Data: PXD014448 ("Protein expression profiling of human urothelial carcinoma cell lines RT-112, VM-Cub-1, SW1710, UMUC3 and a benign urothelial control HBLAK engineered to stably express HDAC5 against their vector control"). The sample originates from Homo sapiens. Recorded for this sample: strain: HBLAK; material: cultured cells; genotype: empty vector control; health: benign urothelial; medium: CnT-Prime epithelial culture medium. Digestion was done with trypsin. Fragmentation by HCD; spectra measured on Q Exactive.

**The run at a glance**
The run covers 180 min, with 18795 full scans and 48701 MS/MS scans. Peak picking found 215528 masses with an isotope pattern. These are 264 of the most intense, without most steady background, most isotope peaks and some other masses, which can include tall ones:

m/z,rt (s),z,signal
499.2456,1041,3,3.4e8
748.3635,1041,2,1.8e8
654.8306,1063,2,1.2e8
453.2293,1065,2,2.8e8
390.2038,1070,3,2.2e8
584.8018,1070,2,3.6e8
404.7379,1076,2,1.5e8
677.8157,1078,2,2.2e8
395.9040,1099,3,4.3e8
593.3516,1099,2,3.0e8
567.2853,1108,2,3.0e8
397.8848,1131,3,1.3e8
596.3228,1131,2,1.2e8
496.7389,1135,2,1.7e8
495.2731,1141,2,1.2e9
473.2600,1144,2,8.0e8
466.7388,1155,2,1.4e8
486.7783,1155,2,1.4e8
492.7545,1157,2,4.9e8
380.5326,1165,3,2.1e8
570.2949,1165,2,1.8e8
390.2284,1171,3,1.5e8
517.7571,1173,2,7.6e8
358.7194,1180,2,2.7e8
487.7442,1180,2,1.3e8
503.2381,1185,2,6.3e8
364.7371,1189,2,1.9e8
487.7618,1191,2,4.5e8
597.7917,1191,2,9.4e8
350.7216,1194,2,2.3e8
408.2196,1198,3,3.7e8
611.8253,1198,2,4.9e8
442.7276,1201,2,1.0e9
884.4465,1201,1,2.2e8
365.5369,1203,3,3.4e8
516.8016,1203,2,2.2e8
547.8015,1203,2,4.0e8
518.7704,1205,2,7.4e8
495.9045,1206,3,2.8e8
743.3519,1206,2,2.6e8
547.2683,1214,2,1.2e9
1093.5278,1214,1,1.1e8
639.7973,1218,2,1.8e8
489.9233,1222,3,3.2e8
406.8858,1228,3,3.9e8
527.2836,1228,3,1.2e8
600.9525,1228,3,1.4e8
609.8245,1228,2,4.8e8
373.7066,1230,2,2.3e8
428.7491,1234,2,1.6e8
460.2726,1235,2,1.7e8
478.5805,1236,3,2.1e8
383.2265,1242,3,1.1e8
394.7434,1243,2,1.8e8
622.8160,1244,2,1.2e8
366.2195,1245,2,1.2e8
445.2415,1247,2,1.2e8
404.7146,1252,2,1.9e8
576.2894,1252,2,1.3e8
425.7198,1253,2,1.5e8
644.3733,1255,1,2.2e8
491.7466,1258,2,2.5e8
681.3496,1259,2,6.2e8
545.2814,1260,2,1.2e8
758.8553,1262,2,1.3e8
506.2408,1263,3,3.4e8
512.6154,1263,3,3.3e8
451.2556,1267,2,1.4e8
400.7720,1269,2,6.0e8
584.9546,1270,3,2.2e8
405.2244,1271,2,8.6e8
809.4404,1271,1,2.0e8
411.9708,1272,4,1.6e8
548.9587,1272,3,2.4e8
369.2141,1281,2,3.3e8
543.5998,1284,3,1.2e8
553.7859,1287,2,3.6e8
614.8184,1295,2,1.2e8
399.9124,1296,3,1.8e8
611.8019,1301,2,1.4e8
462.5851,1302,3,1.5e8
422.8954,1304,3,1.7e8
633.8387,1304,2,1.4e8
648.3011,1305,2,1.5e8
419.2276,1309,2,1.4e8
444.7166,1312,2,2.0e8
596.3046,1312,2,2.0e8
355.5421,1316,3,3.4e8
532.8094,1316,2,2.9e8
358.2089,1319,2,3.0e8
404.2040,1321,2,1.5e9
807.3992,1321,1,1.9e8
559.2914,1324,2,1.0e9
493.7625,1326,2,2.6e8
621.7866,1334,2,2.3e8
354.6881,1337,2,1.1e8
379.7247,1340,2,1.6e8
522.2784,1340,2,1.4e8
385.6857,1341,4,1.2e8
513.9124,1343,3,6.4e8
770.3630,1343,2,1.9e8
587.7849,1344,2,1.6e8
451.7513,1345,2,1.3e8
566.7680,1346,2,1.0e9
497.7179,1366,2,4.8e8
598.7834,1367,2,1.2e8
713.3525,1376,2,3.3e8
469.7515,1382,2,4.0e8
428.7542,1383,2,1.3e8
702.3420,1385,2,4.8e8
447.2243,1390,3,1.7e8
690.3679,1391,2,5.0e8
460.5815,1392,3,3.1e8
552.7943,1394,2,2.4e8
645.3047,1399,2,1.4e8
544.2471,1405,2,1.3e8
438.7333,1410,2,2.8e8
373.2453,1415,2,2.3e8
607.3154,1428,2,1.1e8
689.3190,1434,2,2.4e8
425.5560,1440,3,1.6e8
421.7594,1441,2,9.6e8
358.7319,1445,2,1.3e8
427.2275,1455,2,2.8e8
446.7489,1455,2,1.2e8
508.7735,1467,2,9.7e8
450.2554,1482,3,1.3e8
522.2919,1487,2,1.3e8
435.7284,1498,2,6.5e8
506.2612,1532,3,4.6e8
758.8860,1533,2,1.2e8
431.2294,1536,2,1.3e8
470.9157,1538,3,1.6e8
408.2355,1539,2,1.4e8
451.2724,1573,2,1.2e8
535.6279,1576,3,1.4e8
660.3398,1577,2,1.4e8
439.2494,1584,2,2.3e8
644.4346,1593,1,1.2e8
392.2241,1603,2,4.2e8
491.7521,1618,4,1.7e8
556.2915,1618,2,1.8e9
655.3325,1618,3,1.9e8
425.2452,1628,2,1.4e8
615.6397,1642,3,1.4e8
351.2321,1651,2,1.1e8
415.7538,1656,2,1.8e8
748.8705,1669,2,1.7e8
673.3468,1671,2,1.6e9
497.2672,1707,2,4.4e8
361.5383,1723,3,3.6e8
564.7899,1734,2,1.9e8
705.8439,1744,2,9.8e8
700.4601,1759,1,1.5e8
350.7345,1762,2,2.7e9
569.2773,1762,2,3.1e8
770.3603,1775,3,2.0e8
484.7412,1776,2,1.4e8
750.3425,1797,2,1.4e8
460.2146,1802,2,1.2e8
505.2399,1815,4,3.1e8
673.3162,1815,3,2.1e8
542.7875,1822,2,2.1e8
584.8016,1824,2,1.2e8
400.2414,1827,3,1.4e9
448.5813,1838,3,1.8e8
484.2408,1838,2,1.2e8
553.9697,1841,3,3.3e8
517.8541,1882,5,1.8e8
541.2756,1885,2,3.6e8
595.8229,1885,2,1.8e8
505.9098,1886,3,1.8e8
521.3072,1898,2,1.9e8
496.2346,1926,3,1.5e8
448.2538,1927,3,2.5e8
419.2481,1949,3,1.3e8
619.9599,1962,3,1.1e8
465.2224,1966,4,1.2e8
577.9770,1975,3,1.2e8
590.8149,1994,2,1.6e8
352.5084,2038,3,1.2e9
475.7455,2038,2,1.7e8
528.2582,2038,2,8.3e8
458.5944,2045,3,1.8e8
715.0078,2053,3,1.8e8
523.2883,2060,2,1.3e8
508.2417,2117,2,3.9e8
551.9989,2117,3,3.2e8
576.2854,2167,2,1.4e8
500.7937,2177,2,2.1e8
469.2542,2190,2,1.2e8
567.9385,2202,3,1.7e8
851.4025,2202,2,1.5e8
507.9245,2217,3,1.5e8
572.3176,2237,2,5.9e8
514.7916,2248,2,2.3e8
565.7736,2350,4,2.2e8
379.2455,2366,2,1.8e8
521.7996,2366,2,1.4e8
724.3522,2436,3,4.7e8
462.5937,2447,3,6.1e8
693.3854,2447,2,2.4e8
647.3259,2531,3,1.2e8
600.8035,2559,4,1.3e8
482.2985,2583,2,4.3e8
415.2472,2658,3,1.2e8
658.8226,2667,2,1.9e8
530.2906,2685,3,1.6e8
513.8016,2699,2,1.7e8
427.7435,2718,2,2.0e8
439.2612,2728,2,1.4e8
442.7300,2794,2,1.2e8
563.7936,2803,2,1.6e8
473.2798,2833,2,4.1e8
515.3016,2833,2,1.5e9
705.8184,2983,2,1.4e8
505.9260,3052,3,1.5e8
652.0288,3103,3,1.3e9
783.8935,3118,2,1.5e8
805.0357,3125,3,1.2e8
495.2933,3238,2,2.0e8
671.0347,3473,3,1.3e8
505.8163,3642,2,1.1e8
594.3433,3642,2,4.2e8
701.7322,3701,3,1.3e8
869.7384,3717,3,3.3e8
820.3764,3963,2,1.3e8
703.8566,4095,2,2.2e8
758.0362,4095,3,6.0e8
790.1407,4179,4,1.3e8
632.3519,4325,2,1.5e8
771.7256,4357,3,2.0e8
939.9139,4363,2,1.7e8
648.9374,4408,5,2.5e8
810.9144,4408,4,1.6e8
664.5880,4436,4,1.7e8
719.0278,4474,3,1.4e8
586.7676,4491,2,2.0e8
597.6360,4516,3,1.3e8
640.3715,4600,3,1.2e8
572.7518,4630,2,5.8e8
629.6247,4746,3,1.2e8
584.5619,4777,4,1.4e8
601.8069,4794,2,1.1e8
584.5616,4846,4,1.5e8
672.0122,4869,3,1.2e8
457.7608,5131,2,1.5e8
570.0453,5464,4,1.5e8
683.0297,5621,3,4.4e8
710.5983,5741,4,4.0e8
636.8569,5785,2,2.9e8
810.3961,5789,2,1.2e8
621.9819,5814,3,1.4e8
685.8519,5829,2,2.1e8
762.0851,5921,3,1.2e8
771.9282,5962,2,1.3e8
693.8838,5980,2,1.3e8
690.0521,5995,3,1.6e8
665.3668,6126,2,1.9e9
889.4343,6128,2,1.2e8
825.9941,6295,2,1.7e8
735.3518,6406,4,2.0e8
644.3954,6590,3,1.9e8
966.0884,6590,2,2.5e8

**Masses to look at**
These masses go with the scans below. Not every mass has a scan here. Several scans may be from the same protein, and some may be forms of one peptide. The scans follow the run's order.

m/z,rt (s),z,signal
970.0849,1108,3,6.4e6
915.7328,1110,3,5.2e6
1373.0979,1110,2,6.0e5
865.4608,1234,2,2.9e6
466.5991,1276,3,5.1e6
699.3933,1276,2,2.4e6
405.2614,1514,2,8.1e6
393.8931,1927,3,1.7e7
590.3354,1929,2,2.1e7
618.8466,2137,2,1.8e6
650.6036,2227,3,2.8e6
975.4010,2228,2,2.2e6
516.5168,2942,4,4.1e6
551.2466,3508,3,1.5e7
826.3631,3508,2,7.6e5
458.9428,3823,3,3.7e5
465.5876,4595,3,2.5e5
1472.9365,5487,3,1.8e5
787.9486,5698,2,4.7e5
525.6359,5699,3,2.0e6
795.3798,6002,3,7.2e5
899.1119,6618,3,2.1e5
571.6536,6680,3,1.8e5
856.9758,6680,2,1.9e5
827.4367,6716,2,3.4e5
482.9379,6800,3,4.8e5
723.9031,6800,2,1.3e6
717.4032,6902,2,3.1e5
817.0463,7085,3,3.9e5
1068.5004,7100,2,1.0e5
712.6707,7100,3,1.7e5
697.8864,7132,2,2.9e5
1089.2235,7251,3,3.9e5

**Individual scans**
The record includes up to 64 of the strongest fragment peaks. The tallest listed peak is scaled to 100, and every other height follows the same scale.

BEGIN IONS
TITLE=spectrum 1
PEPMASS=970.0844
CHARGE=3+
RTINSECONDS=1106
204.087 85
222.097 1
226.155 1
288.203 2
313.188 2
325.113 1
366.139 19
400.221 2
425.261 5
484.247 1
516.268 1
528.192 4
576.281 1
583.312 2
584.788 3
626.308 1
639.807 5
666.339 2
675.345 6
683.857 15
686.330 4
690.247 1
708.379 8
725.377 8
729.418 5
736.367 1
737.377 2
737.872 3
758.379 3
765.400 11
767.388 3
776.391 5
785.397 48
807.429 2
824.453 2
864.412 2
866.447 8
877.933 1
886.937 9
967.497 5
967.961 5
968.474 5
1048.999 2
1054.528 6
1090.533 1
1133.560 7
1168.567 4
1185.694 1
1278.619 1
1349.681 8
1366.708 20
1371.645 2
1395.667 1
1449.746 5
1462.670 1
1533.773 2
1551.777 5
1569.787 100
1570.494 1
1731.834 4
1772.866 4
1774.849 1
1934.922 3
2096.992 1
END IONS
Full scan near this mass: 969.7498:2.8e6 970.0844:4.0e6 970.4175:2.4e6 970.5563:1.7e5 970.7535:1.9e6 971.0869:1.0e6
Peak annotations: {"288.20": "y2", "425.26": "y3", "708.38": "y6", "765.40": "y7", "866.45": "y8", "967.50": "y9", "484.25": "y9++", "1054.53": "y10", "1168.57": "y11", "584.79": "y11++", "313.19": "b3", "400.22": "b4", "576.28": "y11-NH3++", "204.09": "HexNAc oxonium", "366.14": "HexHexNAc oxonium", "528.19": "Hex2HexNAc oxonium", "683.86": "Y0++", "785.40": "Y1++", "886.94": "Y2++", "967.96": "Y3++", "1049.00": "Y4++", "1366.71": "Y0", "1569.79": "Y1", "1772.87": "Y2", "1934.92": "Y3", "2096.99": "Y4"}
Top candidate: VVN(+1540.53)STTGPGEHLR selected as M+1
Reliability: 90%

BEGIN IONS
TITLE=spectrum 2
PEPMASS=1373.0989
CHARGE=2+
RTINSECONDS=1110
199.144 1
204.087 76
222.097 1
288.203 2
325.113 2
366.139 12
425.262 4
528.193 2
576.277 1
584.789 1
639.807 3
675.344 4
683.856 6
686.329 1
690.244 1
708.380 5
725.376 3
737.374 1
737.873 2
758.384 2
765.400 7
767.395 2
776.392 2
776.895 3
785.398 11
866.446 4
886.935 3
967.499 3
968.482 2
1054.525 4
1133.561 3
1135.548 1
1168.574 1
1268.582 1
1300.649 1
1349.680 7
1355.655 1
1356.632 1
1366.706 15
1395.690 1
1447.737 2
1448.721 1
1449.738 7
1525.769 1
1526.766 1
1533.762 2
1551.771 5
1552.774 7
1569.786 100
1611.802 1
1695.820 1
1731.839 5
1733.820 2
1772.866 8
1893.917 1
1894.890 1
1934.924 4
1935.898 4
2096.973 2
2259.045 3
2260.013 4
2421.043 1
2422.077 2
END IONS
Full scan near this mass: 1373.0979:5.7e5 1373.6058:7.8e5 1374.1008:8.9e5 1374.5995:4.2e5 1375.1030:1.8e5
Peak annotations: {"288.20": "y2", "425.26": "y3", "708.38": "y6", "765.40": "y7", "866.45": "y8", "967.50": "y9", "1054.53": "y10", "1168.57": "y11", "584.79": "y11++", "199.14": "b2", "576.28": "y11-NH3++", "204.09": "HexNAc oxonium", "366.14": "HexHexNAc oxonium", "528.19": "Hex2HexNAc oxonium", "683.86": "Y0++", "785.40": "Y1++", "886.94": "Y2++", "1366.71": "Y0", "1569.79": "Y1", "1772.87": "Y2", "1934.92": "Y3", "2096.97": "Y4"}
Top candidate: VVN(+1378.48)STTGPGEHLR
Reliability: 90%

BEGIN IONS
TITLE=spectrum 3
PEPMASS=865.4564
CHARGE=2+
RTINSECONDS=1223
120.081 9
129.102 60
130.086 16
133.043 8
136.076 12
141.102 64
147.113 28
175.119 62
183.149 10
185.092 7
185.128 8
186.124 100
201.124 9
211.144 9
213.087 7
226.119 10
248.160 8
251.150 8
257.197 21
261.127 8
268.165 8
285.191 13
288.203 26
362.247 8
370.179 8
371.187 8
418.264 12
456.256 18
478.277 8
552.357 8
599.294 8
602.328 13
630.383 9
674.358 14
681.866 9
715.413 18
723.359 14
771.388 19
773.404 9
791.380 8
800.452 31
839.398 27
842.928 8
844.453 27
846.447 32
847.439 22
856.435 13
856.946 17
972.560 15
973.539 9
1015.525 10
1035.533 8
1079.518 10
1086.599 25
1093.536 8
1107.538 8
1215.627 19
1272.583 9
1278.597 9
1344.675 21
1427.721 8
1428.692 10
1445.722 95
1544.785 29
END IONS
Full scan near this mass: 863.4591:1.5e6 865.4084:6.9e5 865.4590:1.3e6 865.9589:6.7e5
Peak annotations: {"175.12": "y1", "288.20": "y2", "602.33": "y5", "715.41": "y6", "844.45": "y7", "972.56": "y8", "1086.60": "y9", "1215.63": "y10", "1344.68": "y11", "1445.72": "y12", "723.36": "y12++", "1544.79": "y13", "186.12": "b1", "285.19": "b2", "1015.53": "b8", "1427.72": "y12-H2O", "1428.69": "y12-NH3", "268.17": "b2-NH3", "257.20": "a2", "856.44": "precursor-H2O++", "856.95": "precursor-NH3++", "185.13": "int. LA", "201.12": "int. VT"}
Top candidate: (+57.02)-KVTEENKELANELR
Reliability: 80%
Not ruled out: K(+57.02)VTEENKELANELR 10%
The site of the modification is ambiguous.

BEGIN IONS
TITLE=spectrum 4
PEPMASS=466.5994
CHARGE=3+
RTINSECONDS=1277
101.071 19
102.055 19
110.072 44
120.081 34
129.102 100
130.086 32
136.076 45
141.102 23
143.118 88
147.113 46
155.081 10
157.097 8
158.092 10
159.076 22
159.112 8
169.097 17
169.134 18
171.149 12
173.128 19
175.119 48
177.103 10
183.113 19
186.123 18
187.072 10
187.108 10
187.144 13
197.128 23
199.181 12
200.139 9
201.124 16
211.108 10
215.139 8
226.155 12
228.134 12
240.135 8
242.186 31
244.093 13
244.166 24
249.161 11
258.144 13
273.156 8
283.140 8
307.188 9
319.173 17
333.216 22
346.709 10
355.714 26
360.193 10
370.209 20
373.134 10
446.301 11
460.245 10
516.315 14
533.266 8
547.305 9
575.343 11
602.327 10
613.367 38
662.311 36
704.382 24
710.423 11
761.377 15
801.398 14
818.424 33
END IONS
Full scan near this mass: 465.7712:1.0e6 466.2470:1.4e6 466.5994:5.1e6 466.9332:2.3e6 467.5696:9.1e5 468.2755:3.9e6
Peak annotations: {"147.11": "y1", "244.17": "y2", "516.32": "y5", "613.37": "y6", "307.19": "y6++", "710.42": "y7", "355.71": "y7++", "169.10": "b2", "129.10": "y1-H2O", "130.09": "y1-NH3", "226.16": "y2-H2O", "346.71": "y7-H2O++", "141.10": "a2", "240.14": "int. LGS-H2O", "258.14": "int. LGS", "273.16": "int. SGK", "360.19": "int. PVY", "370.21": "int. PSGK", "136.08": "Y immonium"}
Top candidate: APVYLGSPPSGKPK
Reliability: 90%

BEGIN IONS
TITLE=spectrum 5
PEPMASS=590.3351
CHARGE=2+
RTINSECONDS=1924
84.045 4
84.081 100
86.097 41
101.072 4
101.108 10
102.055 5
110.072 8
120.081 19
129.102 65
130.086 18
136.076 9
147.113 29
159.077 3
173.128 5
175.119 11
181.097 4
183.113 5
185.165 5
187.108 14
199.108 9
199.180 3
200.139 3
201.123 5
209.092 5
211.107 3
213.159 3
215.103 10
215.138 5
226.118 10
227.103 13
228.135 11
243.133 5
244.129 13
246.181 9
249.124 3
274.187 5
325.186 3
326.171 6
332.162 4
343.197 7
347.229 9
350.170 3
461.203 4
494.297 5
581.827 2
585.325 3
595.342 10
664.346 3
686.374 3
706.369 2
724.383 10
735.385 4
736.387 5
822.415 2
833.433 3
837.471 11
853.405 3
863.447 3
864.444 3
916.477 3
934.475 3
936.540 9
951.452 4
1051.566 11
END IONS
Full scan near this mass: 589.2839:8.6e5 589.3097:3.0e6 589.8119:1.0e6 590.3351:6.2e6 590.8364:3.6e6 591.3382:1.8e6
Peak annotations: {"147.11": "y1", "246.18": "y2", "347.23": "y3", "494.30": "y4", "595.34": "y5", "724.38": "y6", "837.47": "y7", "936.54": "y8", "1051.57": "y9", "244.13": "b2", "343.20": "b3", "585.33": "b5", "686.37": "b6", "833.43": "b7", "129.10": "y1-H2O", "130.09": "y1-NH3", "226.12": "b2-H2O", "227.10": "b2-NH3", "325.19": "b3-H2O", "326.17": "b3-NH3", "916.48": "b8-H2O", "101.11": "a1", "581.83": "precursor-NH3++", "173.13": "int. TV-CO", "183.11": "int. TV-H2O", "185.17": "int. VL-CO", "187.11": "int. DV-CO", "201.12": "int. TV", "213.16": "int. VL", "215.10": "int. DV", "215.14": "int. LE-CO", "243.13": "int. LE", "249.12": "int. TF", "332.16": "int. TFT-H2O", "350.17": "int. TFT", "84.05": "E-H2O immonium", "84.08": "K-NH3 immonium", "86.10": "L/I immonium", "102.06": "E immonium", "120.08": "F immonium"}
Top candidate: KDVLETFTVK
Reliability: 99%

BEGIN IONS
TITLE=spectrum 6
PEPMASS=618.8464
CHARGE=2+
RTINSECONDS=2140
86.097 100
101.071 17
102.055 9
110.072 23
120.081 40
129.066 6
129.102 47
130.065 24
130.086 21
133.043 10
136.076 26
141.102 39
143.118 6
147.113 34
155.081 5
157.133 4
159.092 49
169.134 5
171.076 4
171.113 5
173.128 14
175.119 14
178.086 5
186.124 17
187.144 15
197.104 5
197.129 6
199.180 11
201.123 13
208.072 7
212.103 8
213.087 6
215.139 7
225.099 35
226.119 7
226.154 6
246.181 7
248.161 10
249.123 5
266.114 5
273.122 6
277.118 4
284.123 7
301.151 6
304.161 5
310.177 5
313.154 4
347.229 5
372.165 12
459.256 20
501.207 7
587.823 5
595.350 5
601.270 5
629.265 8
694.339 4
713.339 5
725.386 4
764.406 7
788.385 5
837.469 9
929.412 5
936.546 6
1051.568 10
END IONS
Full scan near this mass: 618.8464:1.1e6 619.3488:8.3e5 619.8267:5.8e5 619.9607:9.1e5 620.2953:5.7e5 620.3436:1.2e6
Relative to scan 5, this peptide measures about 57.02 Da heavier. The peaks in common include scan 5's y1, y2, y3, y5, y7, y8 and y9. Shifted by that mass: that scan's b2 to 301.15.
Peak annotations: {"147.11": "y1", "246.18": "y2", "347.23": "y3", "595.35": "y5", "837.47": "y7", "936.55": "y8", "1051.57": "y9", "186.12": "b1", "301.15": "b2", "129.10": "y1-H2O", "130.09": "y1-NH3", "284.12": "b2-NH3", "725.39": "b6-H2O", "86.10": "L/I immonium", "102.06": "E immonium", "120.08": "F immonium"}
Top candidate: (+57.02)-KDVLETFTVK
Reliability: 50%
Not ruled out: K(+57.02)DVLETFTVK 40%
The site of the modification is ambiguous.

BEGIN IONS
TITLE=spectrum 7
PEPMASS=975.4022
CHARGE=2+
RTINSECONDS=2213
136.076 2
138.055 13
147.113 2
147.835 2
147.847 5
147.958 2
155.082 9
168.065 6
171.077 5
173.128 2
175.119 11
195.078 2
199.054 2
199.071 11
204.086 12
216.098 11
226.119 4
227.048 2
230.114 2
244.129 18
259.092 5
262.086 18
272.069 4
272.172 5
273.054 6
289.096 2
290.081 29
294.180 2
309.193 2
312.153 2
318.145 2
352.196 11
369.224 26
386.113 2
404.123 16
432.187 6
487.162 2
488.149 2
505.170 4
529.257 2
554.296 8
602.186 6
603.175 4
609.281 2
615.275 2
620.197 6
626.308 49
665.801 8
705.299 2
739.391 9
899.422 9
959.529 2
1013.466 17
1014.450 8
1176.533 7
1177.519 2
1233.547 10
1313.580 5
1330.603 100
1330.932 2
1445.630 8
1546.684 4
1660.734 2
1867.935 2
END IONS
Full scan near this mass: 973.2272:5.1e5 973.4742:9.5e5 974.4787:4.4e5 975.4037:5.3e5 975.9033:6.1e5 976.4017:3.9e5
Peak annotations: {"175.12": "y1", "272.17": "y2", "369.22": "y3", "529.26": "y4", "626.31": "y5", "739.39": "y6", "899.42": "y7", "1013.47": "y8", "1176.53": "y9", "1233.55": "y10", "1330.60": "y11", "665.80": "y11++", "1445.63": "y12", "1546.68": "y13", "1660.73": "y14", "290.08": "b2", "404.12": "b3", "505.17": "b4", "620.20": "b5", "352.20": "y3-NH3", "609.28": "y5-NH3", "1313.58": "y11-NH3", "272.07": "b2-H2O", "386.11": "b3-H2O", "487.16": "b4-H2O", "488.15": "b4-NH3", "602.19": "b5-H2O", "603.18": "b5-NH3", "262.09": "a2", "155.08": "int. PG", "216.10": "int. NT", "318.15": "int. PGY", "432.19": "int. PGYN", "705.30": "int. PGYNC(+57.02)L", "136.08": "Y immonium"}
Top candidate: C(+57.02)ENTDPGYNC(+57.02)LPC(+57.02)PPR
Reliability: 99%

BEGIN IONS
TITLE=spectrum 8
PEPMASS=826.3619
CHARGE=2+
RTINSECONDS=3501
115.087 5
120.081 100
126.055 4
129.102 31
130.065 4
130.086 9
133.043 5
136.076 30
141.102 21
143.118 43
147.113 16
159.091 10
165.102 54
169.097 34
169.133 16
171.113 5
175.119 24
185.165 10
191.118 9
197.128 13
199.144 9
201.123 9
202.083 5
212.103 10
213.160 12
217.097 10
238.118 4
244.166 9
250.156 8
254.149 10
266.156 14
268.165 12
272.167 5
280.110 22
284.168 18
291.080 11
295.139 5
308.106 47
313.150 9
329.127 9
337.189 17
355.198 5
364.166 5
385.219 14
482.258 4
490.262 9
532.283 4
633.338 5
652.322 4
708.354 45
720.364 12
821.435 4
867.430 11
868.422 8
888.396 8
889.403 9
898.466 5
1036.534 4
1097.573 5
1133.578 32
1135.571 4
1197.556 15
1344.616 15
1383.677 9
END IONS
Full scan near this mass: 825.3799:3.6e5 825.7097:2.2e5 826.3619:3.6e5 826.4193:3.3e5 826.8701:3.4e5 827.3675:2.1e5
Peak annotations: {"147.11": "y1", "284.17": "y2", "385.22": "y3", "532.28": "y4", "633.34": "y5", "720.36": "y6", "867.43": "y7", "1197.56": "y10", "1344.62": "y11", "308.11": "b2", "129.10": "y1-H2O", "130.09": "y1-NH3", "280.11": "a2", "120.08": "F immonium", "133.04": "C(cam) immonium"}
Top candidate: FC(+57.02)FSNEFSTFTHK
Reliability: 99%
Apparently also in the isolation window: APVSYPNTLPESFTK (2+, m/z 825.92): b2 169.10, b3 268.17, b4 355.20, y4 482.26, y6 708.35, y7 821.44, y9 1036.53, y10 1133.58, y12 1383.68

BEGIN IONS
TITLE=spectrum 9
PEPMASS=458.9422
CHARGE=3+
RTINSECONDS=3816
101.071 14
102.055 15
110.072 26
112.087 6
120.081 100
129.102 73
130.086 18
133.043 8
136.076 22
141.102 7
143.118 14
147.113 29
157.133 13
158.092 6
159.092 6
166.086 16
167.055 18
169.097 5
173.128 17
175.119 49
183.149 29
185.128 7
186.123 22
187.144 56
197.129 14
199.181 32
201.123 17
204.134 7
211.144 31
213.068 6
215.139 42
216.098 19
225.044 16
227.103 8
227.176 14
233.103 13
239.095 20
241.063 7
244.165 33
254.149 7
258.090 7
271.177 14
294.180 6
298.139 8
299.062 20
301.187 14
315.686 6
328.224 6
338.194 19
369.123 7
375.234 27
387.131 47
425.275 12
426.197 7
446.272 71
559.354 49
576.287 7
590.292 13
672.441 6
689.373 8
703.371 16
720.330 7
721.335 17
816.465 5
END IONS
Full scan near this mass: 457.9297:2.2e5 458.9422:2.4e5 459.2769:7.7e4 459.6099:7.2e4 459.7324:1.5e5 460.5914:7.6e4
Peak annotations: {"175.12": "y1", "375.23": "y3", "446.27": "y4", "559.35": "y5", "672.44": "y6", "590.29": "b5", "703.37": "b6", "816.47": "b7", "158.09": "y1-NH3", "271.18": "y2-NH3", "426.20": "b4-NH3", "101.07": "a1", "102.06": "E immonium", "112.09": "R-NH3 immonium", "120.08": "F immonium"}
Top candidate: (+57.02)-AEKGFLLLASLR
Reliability: 60%
Not ruled out: AEK(+57.02)GFLLLASLR 10%
The site of the modification is ambiguous.

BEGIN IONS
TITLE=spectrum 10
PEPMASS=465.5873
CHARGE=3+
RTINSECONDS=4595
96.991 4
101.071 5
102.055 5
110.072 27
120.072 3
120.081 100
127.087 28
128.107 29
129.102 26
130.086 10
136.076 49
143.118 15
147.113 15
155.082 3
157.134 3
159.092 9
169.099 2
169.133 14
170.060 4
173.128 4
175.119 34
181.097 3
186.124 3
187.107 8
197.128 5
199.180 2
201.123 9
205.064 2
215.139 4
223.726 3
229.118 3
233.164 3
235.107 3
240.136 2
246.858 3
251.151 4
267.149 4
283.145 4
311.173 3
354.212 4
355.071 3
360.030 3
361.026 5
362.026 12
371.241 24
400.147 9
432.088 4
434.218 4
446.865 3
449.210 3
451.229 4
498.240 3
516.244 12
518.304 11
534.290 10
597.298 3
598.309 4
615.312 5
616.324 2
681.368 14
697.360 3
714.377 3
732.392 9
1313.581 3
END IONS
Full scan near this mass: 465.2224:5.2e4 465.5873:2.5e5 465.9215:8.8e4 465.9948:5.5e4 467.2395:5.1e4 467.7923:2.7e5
Peak annotations: {"175.12": "y1", "371.24": "y3", "186.12": "y3++", "518.30": "y4", "681.37": "y5", "155.08": "b1", "516.24": "b4", "615.31": "b5", "714.38": "b6", "354.21": "y3-NH3", "498.24": "b4-H2O", "597.30": "b5-H2O", "127.09": "a1", "169.13": "int. PV-CO", "173.13": "int. TV-CO", "197.13": "int. PV", "201.12": "int. TV", "120.08": "F immonium", "136.08": "Y immonium"}
Top candidate: (+57.02)-PPYTVVYFPVR
Reliability: 90%

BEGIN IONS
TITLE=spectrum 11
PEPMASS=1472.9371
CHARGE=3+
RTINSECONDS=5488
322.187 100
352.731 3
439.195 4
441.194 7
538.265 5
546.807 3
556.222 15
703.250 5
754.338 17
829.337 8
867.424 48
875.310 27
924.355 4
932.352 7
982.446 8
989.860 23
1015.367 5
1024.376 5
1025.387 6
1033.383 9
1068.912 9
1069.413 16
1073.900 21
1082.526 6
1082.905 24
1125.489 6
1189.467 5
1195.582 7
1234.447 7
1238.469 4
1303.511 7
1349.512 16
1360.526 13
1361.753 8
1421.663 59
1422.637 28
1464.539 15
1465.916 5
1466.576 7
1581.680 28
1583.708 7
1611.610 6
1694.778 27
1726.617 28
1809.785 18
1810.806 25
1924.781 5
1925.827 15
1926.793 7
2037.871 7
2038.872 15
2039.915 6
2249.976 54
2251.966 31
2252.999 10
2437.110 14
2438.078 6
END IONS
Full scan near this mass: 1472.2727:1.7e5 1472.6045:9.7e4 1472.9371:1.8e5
Peak annotations: {"322.19": "y2", "538.27": "y4", "754.34": "y6", "867.42": "y7", "982.45": "y8", "1195.58": "y10", "1421.66": "y12", "1581.68": "y13", "1694.78": "y14", "1809.79": "y15", "2037.87": "y17", "2249.98": "y19", "1125.49": "y19++", "703.25": "b7", "875.31": "b9", "1349.51": "b13", "1464.54": "b14", "1611.61": "b15", "1726.62": "b16", "932.35": "b17++", "989.86": "b18++", "1033.38": "b19++", "1082.91": "b20++", "1360.53": "b25++", "1925.83": "y33-NH3++", "1024.38": "b19-H2O++", "1073.90": "b20-H2O++", "1465.92": "precursor-H2O+++", "439.20": "int. HDSV", "556.22": "int. PDIDD", "2038.87": "y17 M+1"}
Top candidate: DSDGDGRGDAC(+57.02)KDDFDHDSVPDIDDIC(+57.02)PENVDISETDFR selected as M+3
Reliability: 99%

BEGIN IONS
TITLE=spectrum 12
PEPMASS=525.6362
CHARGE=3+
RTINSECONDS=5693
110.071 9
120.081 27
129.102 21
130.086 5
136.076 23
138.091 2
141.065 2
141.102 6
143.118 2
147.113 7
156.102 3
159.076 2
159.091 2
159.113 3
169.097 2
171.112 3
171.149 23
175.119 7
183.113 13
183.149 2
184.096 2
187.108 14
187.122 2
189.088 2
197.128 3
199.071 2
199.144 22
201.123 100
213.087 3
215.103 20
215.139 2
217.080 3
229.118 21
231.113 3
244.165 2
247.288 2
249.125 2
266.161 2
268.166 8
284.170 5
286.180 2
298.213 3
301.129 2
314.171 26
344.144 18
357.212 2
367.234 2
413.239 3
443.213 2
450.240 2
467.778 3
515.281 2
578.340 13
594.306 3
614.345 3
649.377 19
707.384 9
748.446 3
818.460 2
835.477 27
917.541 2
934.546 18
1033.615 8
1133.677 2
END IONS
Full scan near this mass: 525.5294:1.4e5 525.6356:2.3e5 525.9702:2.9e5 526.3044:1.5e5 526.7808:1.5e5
Peak annotations: {"147.11": "y1", "578.34": "y5", "649.38": "y6", "748.45": "y7", "835.48": "y8", "934.55": "y9", "467.78": "y9++", "1033.62": "y10", "229.12": "b2", "344.14": "b3", "443.21": "b4", "129.10": "y1-H2O", "130.09": "y1-NH3", "201.12": "a2", "143.12": "int. VA-CO", "159.11": "int. VS-CO", "169.10": "int. VS-H2O", "171.11": "int. VA", "171.15": "int. VV-CO", "187.11": "int. VS", "199.14": "int. VV", "215.10": "int. DV", "298.21": "int. VVV", "314.17": "int. DVV", "357.21": "int. VSVA", "413.24": "int. DVVV", "120.08": "F immonium"}
Top candidate: DLDVVVVSVAGAFRK
Reliability: 99%

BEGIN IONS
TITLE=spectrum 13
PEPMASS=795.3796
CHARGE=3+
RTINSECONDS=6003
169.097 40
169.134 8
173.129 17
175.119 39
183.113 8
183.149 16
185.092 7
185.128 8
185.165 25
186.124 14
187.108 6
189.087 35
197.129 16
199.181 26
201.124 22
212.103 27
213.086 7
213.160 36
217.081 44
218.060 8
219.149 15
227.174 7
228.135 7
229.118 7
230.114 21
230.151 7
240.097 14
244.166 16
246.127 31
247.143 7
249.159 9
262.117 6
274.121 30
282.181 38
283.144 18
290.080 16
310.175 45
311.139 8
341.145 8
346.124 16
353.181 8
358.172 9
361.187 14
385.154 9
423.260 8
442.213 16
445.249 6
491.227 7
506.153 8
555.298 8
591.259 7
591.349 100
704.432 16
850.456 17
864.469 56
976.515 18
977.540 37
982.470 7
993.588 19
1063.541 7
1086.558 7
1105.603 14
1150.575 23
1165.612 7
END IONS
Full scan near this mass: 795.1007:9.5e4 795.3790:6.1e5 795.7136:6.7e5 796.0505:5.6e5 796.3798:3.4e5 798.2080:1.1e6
Peak annotations: {"310.18": "y2", "423.26": "y3", "591.35": "y5", "704.43": "y6", "864.47": "y7", "977.54": "y8", "1105.60": "y9", "217.08": "b2", "346.12": "b3", "506.15": "b4", "189.09": "a2", "282.18": "int. LPA", "358.17": "int. TQQ", "442.21": "int. C(+57.02)LPA"}
Top candidate: SEEC(+57.02)LSGTWTQQIC(+57.02)LPAIYK
Reliability: 99%

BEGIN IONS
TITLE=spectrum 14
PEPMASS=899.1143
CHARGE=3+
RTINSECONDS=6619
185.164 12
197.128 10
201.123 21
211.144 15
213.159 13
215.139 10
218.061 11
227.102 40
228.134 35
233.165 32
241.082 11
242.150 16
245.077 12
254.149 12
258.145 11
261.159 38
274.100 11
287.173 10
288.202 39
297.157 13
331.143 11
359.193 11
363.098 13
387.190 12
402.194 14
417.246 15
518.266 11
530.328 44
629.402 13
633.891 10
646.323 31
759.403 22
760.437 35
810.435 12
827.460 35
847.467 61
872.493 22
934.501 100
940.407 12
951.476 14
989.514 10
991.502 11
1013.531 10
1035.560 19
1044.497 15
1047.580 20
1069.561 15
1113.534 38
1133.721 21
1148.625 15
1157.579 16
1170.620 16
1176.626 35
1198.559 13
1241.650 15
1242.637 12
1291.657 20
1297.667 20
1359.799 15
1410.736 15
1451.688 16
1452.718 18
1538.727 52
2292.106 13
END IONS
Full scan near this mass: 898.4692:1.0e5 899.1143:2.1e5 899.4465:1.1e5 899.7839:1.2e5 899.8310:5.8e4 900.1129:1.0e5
Peak annotations: {"288.20": "y2", "417.25": "y3", "530.33": "y4", "629.40": "y5", "760.44": "y6", "847.47": "y7", "934.50": "y8", "1047.58": "y9", "1176.63": "y10", "1291.66": "y11", "646.32": "y11++", "1451.69": "y12", "1538.73": "y13", "287.17": "b2", "402.19": "b3", "258.15": "b4++", "827.46": "b7", "1044.50": "b9", "1157.58": "b10", "810.44": "b7-NH3", "185.16": "int. VL-CO", "201.12": "int. IS", "213.16": "int. VL", "218.06": "int. C(+57.02)G", "242.15": "int. LQ", "245.08": "int. DE", "331.14": "int. IC(+57.02)G", "363.10": "int. SC(+57.02)D"}
Top candidate: (+57.02)-TKDLQAIC(+57.02)GISC(+57.02)DELSSMVLELR
Reliability: 55%
Not ruled out: TK(+57.02)DLQAIC(+57.02)GISC(+57.02)DELSSMVLELR 15%
The site of the modification is ambiguous.

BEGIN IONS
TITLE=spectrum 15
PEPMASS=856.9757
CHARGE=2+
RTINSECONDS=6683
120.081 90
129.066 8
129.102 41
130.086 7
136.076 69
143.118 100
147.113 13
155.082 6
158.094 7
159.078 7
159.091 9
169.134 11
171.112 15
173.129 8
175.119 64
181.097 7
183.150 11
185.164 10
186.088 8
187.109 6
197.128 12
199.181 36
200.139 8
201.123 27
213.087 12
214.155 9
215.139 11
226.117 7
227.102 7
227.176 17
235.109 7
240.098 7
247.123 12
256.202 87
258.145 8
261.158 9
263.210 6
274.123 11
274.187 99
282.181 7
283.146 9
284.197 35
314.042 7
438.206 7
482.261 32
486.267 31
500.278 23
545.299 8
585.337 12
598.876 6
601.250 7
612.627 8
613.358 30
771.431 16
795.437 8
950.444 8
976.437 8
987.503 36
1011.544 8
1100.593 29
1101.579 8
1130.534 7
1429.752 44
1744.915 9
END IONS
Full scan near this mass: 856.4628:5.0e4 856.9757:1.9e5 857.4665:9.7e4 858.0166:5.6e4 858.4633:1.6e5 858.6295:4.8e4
Peak annotations: {"175.12": "y1", "274.19": "y2", "486.27": "y4", "585.34": "y5", "771.43": "y7", "987.50": "y9", "1100.59": "y10", "1429.75": "y13", "171.11": "b1", "284.20": "b2", "613.36": "b5", "158.09": "y1-NH3", "482.26": "b4-H2O", "1011.54": "b9-H2O", "143.12": "a1", "256.20": "a2", "169.13": "int. VP-CO", "173.13": "int. IS-CO", "187.11": "int. SV", "197.13": "int. VP", "199.18": "int. IL-CO", "201.12": "int. IS", "213.09": "int. PD", "227.18": "int. IL"}
Top candidate: (+57.02)-LISEILSESVVPDVR
Reliability: 85%

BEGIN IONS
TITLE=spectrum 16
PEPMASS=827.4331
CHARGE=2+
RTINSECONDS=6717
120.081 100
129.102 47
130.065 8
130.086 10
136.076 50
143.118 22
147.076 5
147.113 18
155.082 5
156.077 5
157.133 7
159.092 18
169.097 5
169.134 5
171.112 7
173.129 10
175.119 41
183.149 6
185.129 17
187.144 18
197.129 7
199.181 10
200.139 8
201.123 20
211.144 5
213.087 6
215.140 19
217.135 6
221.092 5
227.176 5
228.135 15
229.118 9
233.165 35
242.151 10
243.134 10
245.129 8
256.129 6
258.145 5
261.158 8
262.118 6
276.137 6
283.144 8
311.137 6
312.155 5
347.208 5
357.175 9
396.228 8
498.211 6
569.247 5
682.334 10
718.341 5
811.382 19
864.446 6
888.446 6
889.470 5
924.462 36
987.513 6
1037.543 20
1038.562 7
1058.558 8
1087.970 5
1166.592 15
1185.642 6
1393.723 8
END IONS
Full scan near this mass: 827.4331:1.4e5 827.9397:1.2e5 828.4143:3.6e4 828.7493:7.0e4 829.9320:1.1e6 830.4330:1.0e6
Peak annotations: {"175.12": "y1", "498.21": "y3", "569.25": "y4", "682.33": "y5", "811.38": "y6", "924.46": "y7", "1037.54": "y8", "1166.59": "y9", "1393.72": "y12", "261.16": "b2", "233.17": "a2", "143.12": "int. GL-CO", "157.13": "int. LA-CO", "171.11": "int. GL", "185.13": "int. LA", "199.18": "int. II-CO", "215.14": "int. LE-CO", "227.18": "int. II", "228.14": "int. GGL", "243.13": "int. LE", "262.12": "int. FGG", "357.18": "int. GGLE", "120.08": "F immonium", "136.08": "Y immonium"}
Top candidate: IFGGLEIIELAC(+57.02)YR
Reliability: 90%

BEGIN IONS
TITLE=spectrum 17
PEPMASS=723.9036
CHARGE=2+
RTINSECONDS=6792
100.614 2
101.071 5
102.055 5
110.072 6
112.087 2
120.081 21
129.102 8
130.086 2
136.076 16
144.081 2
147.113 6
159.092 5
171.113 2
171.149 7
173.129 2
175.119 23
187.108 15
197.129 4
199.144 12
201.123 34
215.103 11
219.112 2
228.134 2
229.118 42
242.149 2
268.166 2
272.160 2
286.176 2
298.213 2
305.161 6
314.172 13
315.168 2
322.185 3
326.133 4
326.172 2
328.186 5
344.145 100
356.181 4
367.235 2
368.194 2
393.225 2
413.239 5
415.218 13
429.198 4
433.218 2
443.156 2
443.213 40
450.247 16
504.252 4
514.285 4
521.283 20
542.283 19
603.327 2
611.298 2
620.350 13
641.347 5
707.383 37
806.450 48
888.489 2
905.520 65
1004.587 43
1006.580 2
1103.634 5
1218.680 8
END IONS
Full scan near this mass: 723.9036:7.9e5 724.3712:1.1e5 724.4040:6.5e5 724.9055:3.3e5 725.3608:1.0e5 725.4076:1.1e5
Compared with scan 12, the neutral mass is about 128.09 Da lighter. The peaks in common include that scan's b2, b3 and b4. Moved by the same mass: that scan's y5 to 450.25 (y4 here), y6 to 521.28 (y5 here), y7 to 620.35 (y6 here), y8 to 707.38 (y7 here), y9 to 806.45 (y8 here).
Peak annotations: {"175.12": "y1", "322.19": "y2", "393.23": "y3", "450.25": "y4", "521.28": "y5", "620.35": "y6", "707.38": "y7", "806.45": "y8", "905.52": "y9", "1004.59": "y10", "1218.68": "y12", "229.12": "b2", "344.15": "b3", "443.21": "b4", "542.28": "b5", "641.35": "b6", "305.16": "y2-NH3", "433.22": "y4-NH3", "504.25": "y5-NH3", "603.33": "y6-NH3", "888.49": "y9-NH3", "326.13": "b3-H2O", "201.12": "a2", "415.22": "a4", "514.29": "a5", "171.11": "int. VA", "171.15": "int. VV-CO", "187.11": "int. VS", "199.14": "int. VV", "215.10": "int. DV", "219.11": "int. AF", "228.13": "int. VAG", "268.17": "int. VVS-H2O", "286.18": "int. VVS", "298.21": "int. VVV", "314.17": "int. DVV", "315.17": "int. SVAG", "328.19": "int. LDV", "413.24": "int. DVVV", "112.09": "R-NH3 immonium", "120.08": "F immonium"}
Top candidate: DLDVVVVSVAGAFR
Reliability: 99%

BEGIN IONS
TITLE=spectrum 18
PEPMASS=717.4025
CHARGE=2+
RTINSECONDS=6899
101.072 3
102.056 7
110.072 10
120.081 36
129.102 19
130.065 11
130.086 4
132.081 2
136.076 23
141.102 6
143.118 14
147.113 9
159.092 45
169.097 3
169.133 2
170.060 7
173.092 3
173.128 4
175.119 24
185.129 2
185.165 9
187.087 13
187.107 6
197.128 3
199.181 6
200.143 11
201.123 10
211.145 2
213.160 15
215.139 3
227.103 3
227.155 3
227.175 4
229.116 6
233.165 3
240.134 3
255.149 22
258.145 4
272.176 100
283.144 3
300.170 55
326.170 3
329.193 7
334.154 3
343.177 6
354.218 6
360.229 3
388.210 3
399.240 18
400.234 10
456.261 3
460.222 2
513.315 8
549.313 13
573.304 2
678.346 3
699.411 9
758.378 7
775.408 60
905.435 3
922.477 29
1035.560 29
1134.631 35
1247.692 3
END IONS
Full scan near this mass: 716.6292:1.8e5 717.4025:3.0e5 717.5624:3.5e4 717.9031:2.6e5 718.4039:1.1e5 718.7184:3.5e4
Peak annotations: {"175.12": "y1", "549.31": "y5", "775.41": "y7", "388.21": "y7++", "922.48": "y8", "1035.56": "y9", "1134.63": "y10", "300.17": "b2", "399.24": "b3", "758.38": "y7-NH3", "272.18": "a2", "185.17": "int. IV-CO", "213.16": "int. IV", "227.10": "int. PE", "360.23": "int. VLF", "102.06": "E immonium", "120.08": "F immonium", "159.09": "W immonium"}
Top candidate: WIVLFPEGGFLR
Reliability: 99%

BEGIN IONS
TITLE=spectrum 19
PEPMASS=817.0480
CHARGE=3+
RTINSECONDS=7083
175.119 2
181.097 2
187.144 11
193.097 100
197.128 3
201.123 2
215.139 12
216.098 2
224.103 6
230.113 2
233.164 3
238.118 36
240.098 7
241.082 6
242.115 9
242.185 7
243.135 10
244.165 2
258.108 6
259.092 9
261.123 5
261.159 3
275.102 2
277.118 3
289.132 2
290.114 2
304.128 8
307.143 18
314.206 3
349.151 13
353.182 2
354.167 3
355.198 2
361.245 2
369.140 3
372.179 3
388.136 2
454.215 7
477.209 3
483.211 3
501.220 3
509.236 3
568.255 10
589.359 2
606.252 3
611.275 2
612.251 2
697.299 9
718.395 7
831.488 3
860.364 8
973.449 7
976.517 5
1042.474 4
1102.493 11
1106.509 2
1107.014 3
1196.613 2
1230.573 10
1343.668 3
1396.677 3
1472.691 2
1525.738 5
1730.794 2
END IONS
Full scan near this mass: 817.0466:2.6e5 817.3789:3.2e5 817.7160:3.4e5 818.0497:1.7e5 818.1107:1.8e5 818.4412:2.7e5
Peak annotations: {"307.14": "y2", "454.22": "y3", "568.26": "y4", "697.30": "y5", "860.36": "y6", "973.45": "y7", "1102.49": "y8", "1230.57": "y9", "1343.67": "y10", "1472.69": "y11", "1730.79": "y13", "349.15": "b2", "477.21": "b3", "606.25": "b4", "289.13": "y2-H2O", "290.11": "y2-NH3", "1042.47": "y16-NH3++", "1106.51": "y17-NH3++", "193.10": "a1", "215.14": "int. EL-CO", "230.11": "int. QE-CO", "240.10": "int. QE-H2O", "241.08": "int. EE-H2O", "242.19": "int. IK", "243.14": "int. EL", "258.11": "int. QE", "259.09": "int. EE", "354.17": "int. ELE-H2O", "372.18": "int. ELE", "388.14": "int. EEE", "501.22": "int. ELEE", "1107.01": "y17-NH3++ M+1"}
Top candidate: (+57.02)-YQQELEEEIKELYENFC(+57.02)K
Reliability: 70%

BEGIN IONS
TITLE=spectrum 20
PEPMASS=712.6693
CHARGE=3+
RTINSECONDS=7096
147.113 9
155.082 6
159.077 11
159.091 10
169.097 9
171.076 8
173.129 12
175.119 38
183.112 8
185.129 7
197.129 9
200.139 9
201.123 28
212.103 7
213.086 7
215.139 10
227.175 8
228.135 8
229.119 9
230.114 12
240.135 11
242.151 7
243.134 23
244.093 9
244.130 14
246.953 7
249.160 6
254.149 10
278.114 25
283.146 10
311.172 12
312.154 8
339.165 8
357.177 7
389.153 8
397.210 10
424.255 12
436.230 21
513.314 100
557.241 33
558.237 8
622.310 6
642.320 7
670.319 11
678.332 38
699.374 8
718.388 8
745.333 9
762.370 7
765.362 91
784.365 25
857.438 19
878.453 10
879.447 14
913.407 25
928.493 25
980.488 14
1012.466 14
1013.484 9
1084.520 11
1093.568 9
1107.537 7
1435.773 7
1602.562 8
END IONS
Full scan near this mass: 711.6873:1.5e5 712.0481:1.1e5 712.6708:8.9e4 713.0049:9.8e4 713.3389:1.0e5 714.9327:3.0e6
Peak annotations: {"147.11": "y1", "397.21": "y3", "557.24": "y4", "670.32": "y5", "784.37": "y6", "913.41": "y7", "1012.47": "y8", "278.11": "b2", "762.37": "b6", "745.33": "b6-NH3"}
Top candidate: YNLEELYQAVENLC(+57.02)SYK
Reliability: 99%

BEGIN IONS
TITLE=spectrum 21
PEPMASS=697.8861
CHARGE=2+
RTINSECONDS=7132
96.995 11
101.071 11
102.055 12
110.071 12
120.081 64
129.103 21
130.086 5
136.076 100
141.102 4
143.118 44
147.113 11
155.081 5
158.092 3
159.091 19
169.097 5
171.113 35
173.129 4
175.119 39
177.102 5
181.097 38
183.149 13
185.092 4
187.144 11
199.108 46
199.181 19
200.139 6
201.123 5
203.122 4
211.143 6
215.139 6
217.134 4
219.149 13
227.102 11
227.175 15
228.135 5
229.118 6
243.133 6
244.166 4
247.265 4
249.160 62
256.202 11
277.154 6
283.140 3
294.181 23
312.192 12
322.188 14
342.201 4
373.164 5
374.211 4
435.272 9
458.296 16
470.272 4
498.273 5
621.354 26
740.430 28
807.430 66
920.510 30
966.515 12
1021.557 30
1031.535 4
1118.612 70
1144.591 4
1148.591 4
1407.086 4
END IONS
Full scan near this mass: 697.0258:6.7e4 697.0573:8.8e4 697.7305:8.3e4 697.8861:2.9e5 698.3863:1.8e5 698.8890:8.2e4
Peak annotations: {"175.12": "y1", "322.19": "y2", "435.27": "y3", "621.35": "y4", "807.43": "y5", "920.51": "y6", "1021.56": "y7", "1118.61": "y8", "277.15": "b2", "374.21": "b3", "158.09": "y1-NH3", "249.16": "a2", "171.11": "int. PT-CO", "181.10": "int. PT-H2O", "187.14": "int. TI-CO", "199.11": "int. PT", "215.14": "int. TI", "294.18": "int. PTI-H2O", "312.19": "int. PTI", "373.16": "int. WW", "498.27": "int. PTIW", "120.08": "F immonium", "136.08": "Y immonium", "159.09": "W immonium"}
Top candidate: IYPTIWWLFR
Reliability: 99%

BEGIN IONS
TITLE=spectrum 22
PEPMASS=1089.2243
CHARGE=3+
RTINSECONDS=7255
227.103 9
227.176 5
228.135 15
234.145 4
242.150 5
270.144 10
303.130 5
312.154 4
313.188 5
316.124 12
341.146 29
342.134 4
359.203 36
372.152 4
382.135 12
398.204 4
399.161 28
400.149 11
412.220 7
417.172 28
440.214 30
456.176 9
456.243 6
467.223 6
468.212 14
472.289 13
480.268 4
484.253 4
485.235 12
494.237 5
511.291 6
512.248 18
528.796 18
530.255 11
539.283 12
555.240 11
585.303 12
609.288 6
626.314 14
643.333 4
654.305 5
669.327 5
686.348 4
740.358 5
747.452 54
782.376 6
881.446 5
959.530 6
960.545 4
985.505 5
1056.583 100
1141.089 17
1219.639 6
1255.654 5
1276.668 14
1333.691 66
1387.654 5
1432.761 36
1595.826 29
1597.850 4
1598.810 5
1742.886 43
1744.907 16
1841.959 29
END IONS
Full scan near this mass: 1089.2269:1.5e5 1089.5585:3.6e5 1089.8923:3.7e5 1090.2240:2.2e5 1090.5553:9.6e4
Peak annotations: {"359.20": "y3", "472.29": "y4", "747.45": "y6", "959.53": "y8", "480.27": "y8++", "1056.58": "y9", "528.80": "y9++", "1219.64": "y10", "1276.67": "y11", "1333.69": "y12", "1432.76": "y13", "1595.83": "y14", "1742.89": "y15", "1841.96": "y16", "1141.09": "y20++", "316.12": "b3", "417.17": "b4", "530.26": "b5", "643.33": "b6", "985.51": "b9", "228.14": "y4-NH3++", "399.16": "b4-H2O", "400.15": "b4-NH3", "512.25": "b5-H2O", "626.31": "b6-NH3", "740.36": "b7-NH3", "227.10": "int. PE", "227.18": "int. LL", "303.13": "int. SNT", "313.19": "int. NVV", "341.15": "int. PEN", "440.21": "int. NLDP", "456.18": "int. DPEN", "456.24": "int. LNLD", "539.28": "int. PENVV", "585.30": "int. PPDFK", "686.35": "int. PENVVF"}
Top candidate: NSNTLLNLDPENVVFYVGGYPPDFKLPSR
Reliability: 99%

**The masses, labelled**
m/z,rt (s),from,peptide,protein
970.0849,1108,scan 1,VVN(+1540.53)STTGPGEHLR selected as M+1,THBS1
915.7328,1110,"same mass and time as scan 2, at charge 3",VVN(+1378.48)STTGPGEHLR,THBS1
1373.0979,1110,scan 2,VVN(+1378.48)STTGPGEHLR,THBS1
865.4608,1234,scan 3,(+57.02)-KVTEENKELANELR (site uncertain),THBS1
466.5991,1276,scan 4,APVYLGSPPSGKPK,LAMA3
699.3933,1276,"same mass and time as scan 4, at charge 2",APVYLGSPPSGKPK,LAMA3
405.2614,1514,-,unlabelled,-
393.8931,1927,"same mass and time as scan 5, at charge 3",KDVLETFTVK,CD9
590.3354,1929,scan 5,KDVLETFTVK,CD9
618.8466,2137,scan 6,(+57.02)-KDVLETFTVK (site uncertain),CD9
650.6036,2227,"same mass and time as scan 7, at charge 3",C(+57.02)ENTDPGYNC(+57.02)LPC(+57.02)PPR,THBS1
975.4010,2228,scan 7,C(+57.02)ENTDPGYNC(+57.02)LPC(+57.02)PPR,THBS1
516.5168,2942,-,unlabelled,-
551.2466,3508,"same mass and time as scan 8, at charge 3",FC(+57.02)FSNEFSTFTHK,TMED7 (or a close relative)
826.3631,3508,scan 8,FC(+57.02)FSNEFSTFTHK,TMED7 (or a close relative)
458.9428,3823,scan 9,(+57.02)-AEKGFLLLASLR (uncertain),"THBS1, if the peptide is right"
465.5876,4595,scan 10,(+57.02)-PPYTVVYFPVR,GSTP1
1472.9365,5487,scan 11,DSDGDGRGDAC(+57.02)KDDFDHDSVPDIDDIC(+57.02)PENVDISETDFR selected as M+3,THBS1
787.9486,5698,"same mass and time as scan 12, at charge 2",DLDVVVVSVAGAFRK,ATL3
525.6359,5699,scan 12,DLDVVVVSVAGAFRK,ATL3
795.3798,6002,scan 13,SEEC(+57.02)LSGTWTQQIC(+57.02)LPAIYK,MET
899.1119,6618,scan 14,(+57.02)-TKDLQAIC(+57.02)GISC(+57.02)DELSSMVLELR (uncertain),"THBS1, if the peptide is right"
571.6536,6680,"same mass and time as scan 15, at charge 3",(+57.02)-LISEILSESVVPDVR,SMARCE1
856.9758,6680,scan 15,(+57.02)-LISEILSESVVPDVR,SMARCE1
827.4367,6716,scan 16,IFGGLEIIELAC(+57.02)YR,LCLAT1
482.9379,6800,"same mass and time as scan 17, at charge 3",DLDVVVVSVAGAFR,ATL3
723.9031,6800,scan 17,DLDVVVVSVAGAFR,ATL3
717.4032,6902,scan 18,WIVLFPEGGFLR,LPGAT1
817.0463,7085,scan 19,(+57.02)-YQQELEEEIKELYENFC(+57.02)K (uncertain),"ATL3, if the peptide is right"
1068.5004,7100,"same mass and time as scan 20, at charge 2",YNLEELYQAVENLC(+57.02)SYK,CUL4B
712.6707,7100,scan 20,YNLEELYQAVENLC(+57.02)SYK,CUL4B
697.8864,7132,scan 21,IYPTIWWLFR,G6PD
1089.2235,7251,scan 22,NSNTLLNLDPENVVFYVGGYPPDFKLPSR,LAMA3

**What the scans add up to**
- Scans 1, 2, 3, 7 and 11: 4 peptides of Thrombospondin-1 (THBS1, P07996). These scans cover residues 300-313, 608-623, 920-958 and 1065-1077 of its 1170 residues. Scans 9 and 14 may belong here too.
- Scans 4 and 22: 2 peptides of Laminin subunit alpha-3 (LAMA3, Q16787). These scans cover residues 2524-2552 and 3104-3117 of its 3333 residues.
- Scans 12 and 17: 2 peptides of Atlastin-3 (ATL3, Q6DD88). These scans cover residues 57-71 of its 541 residues. Scan 19 may belong here too.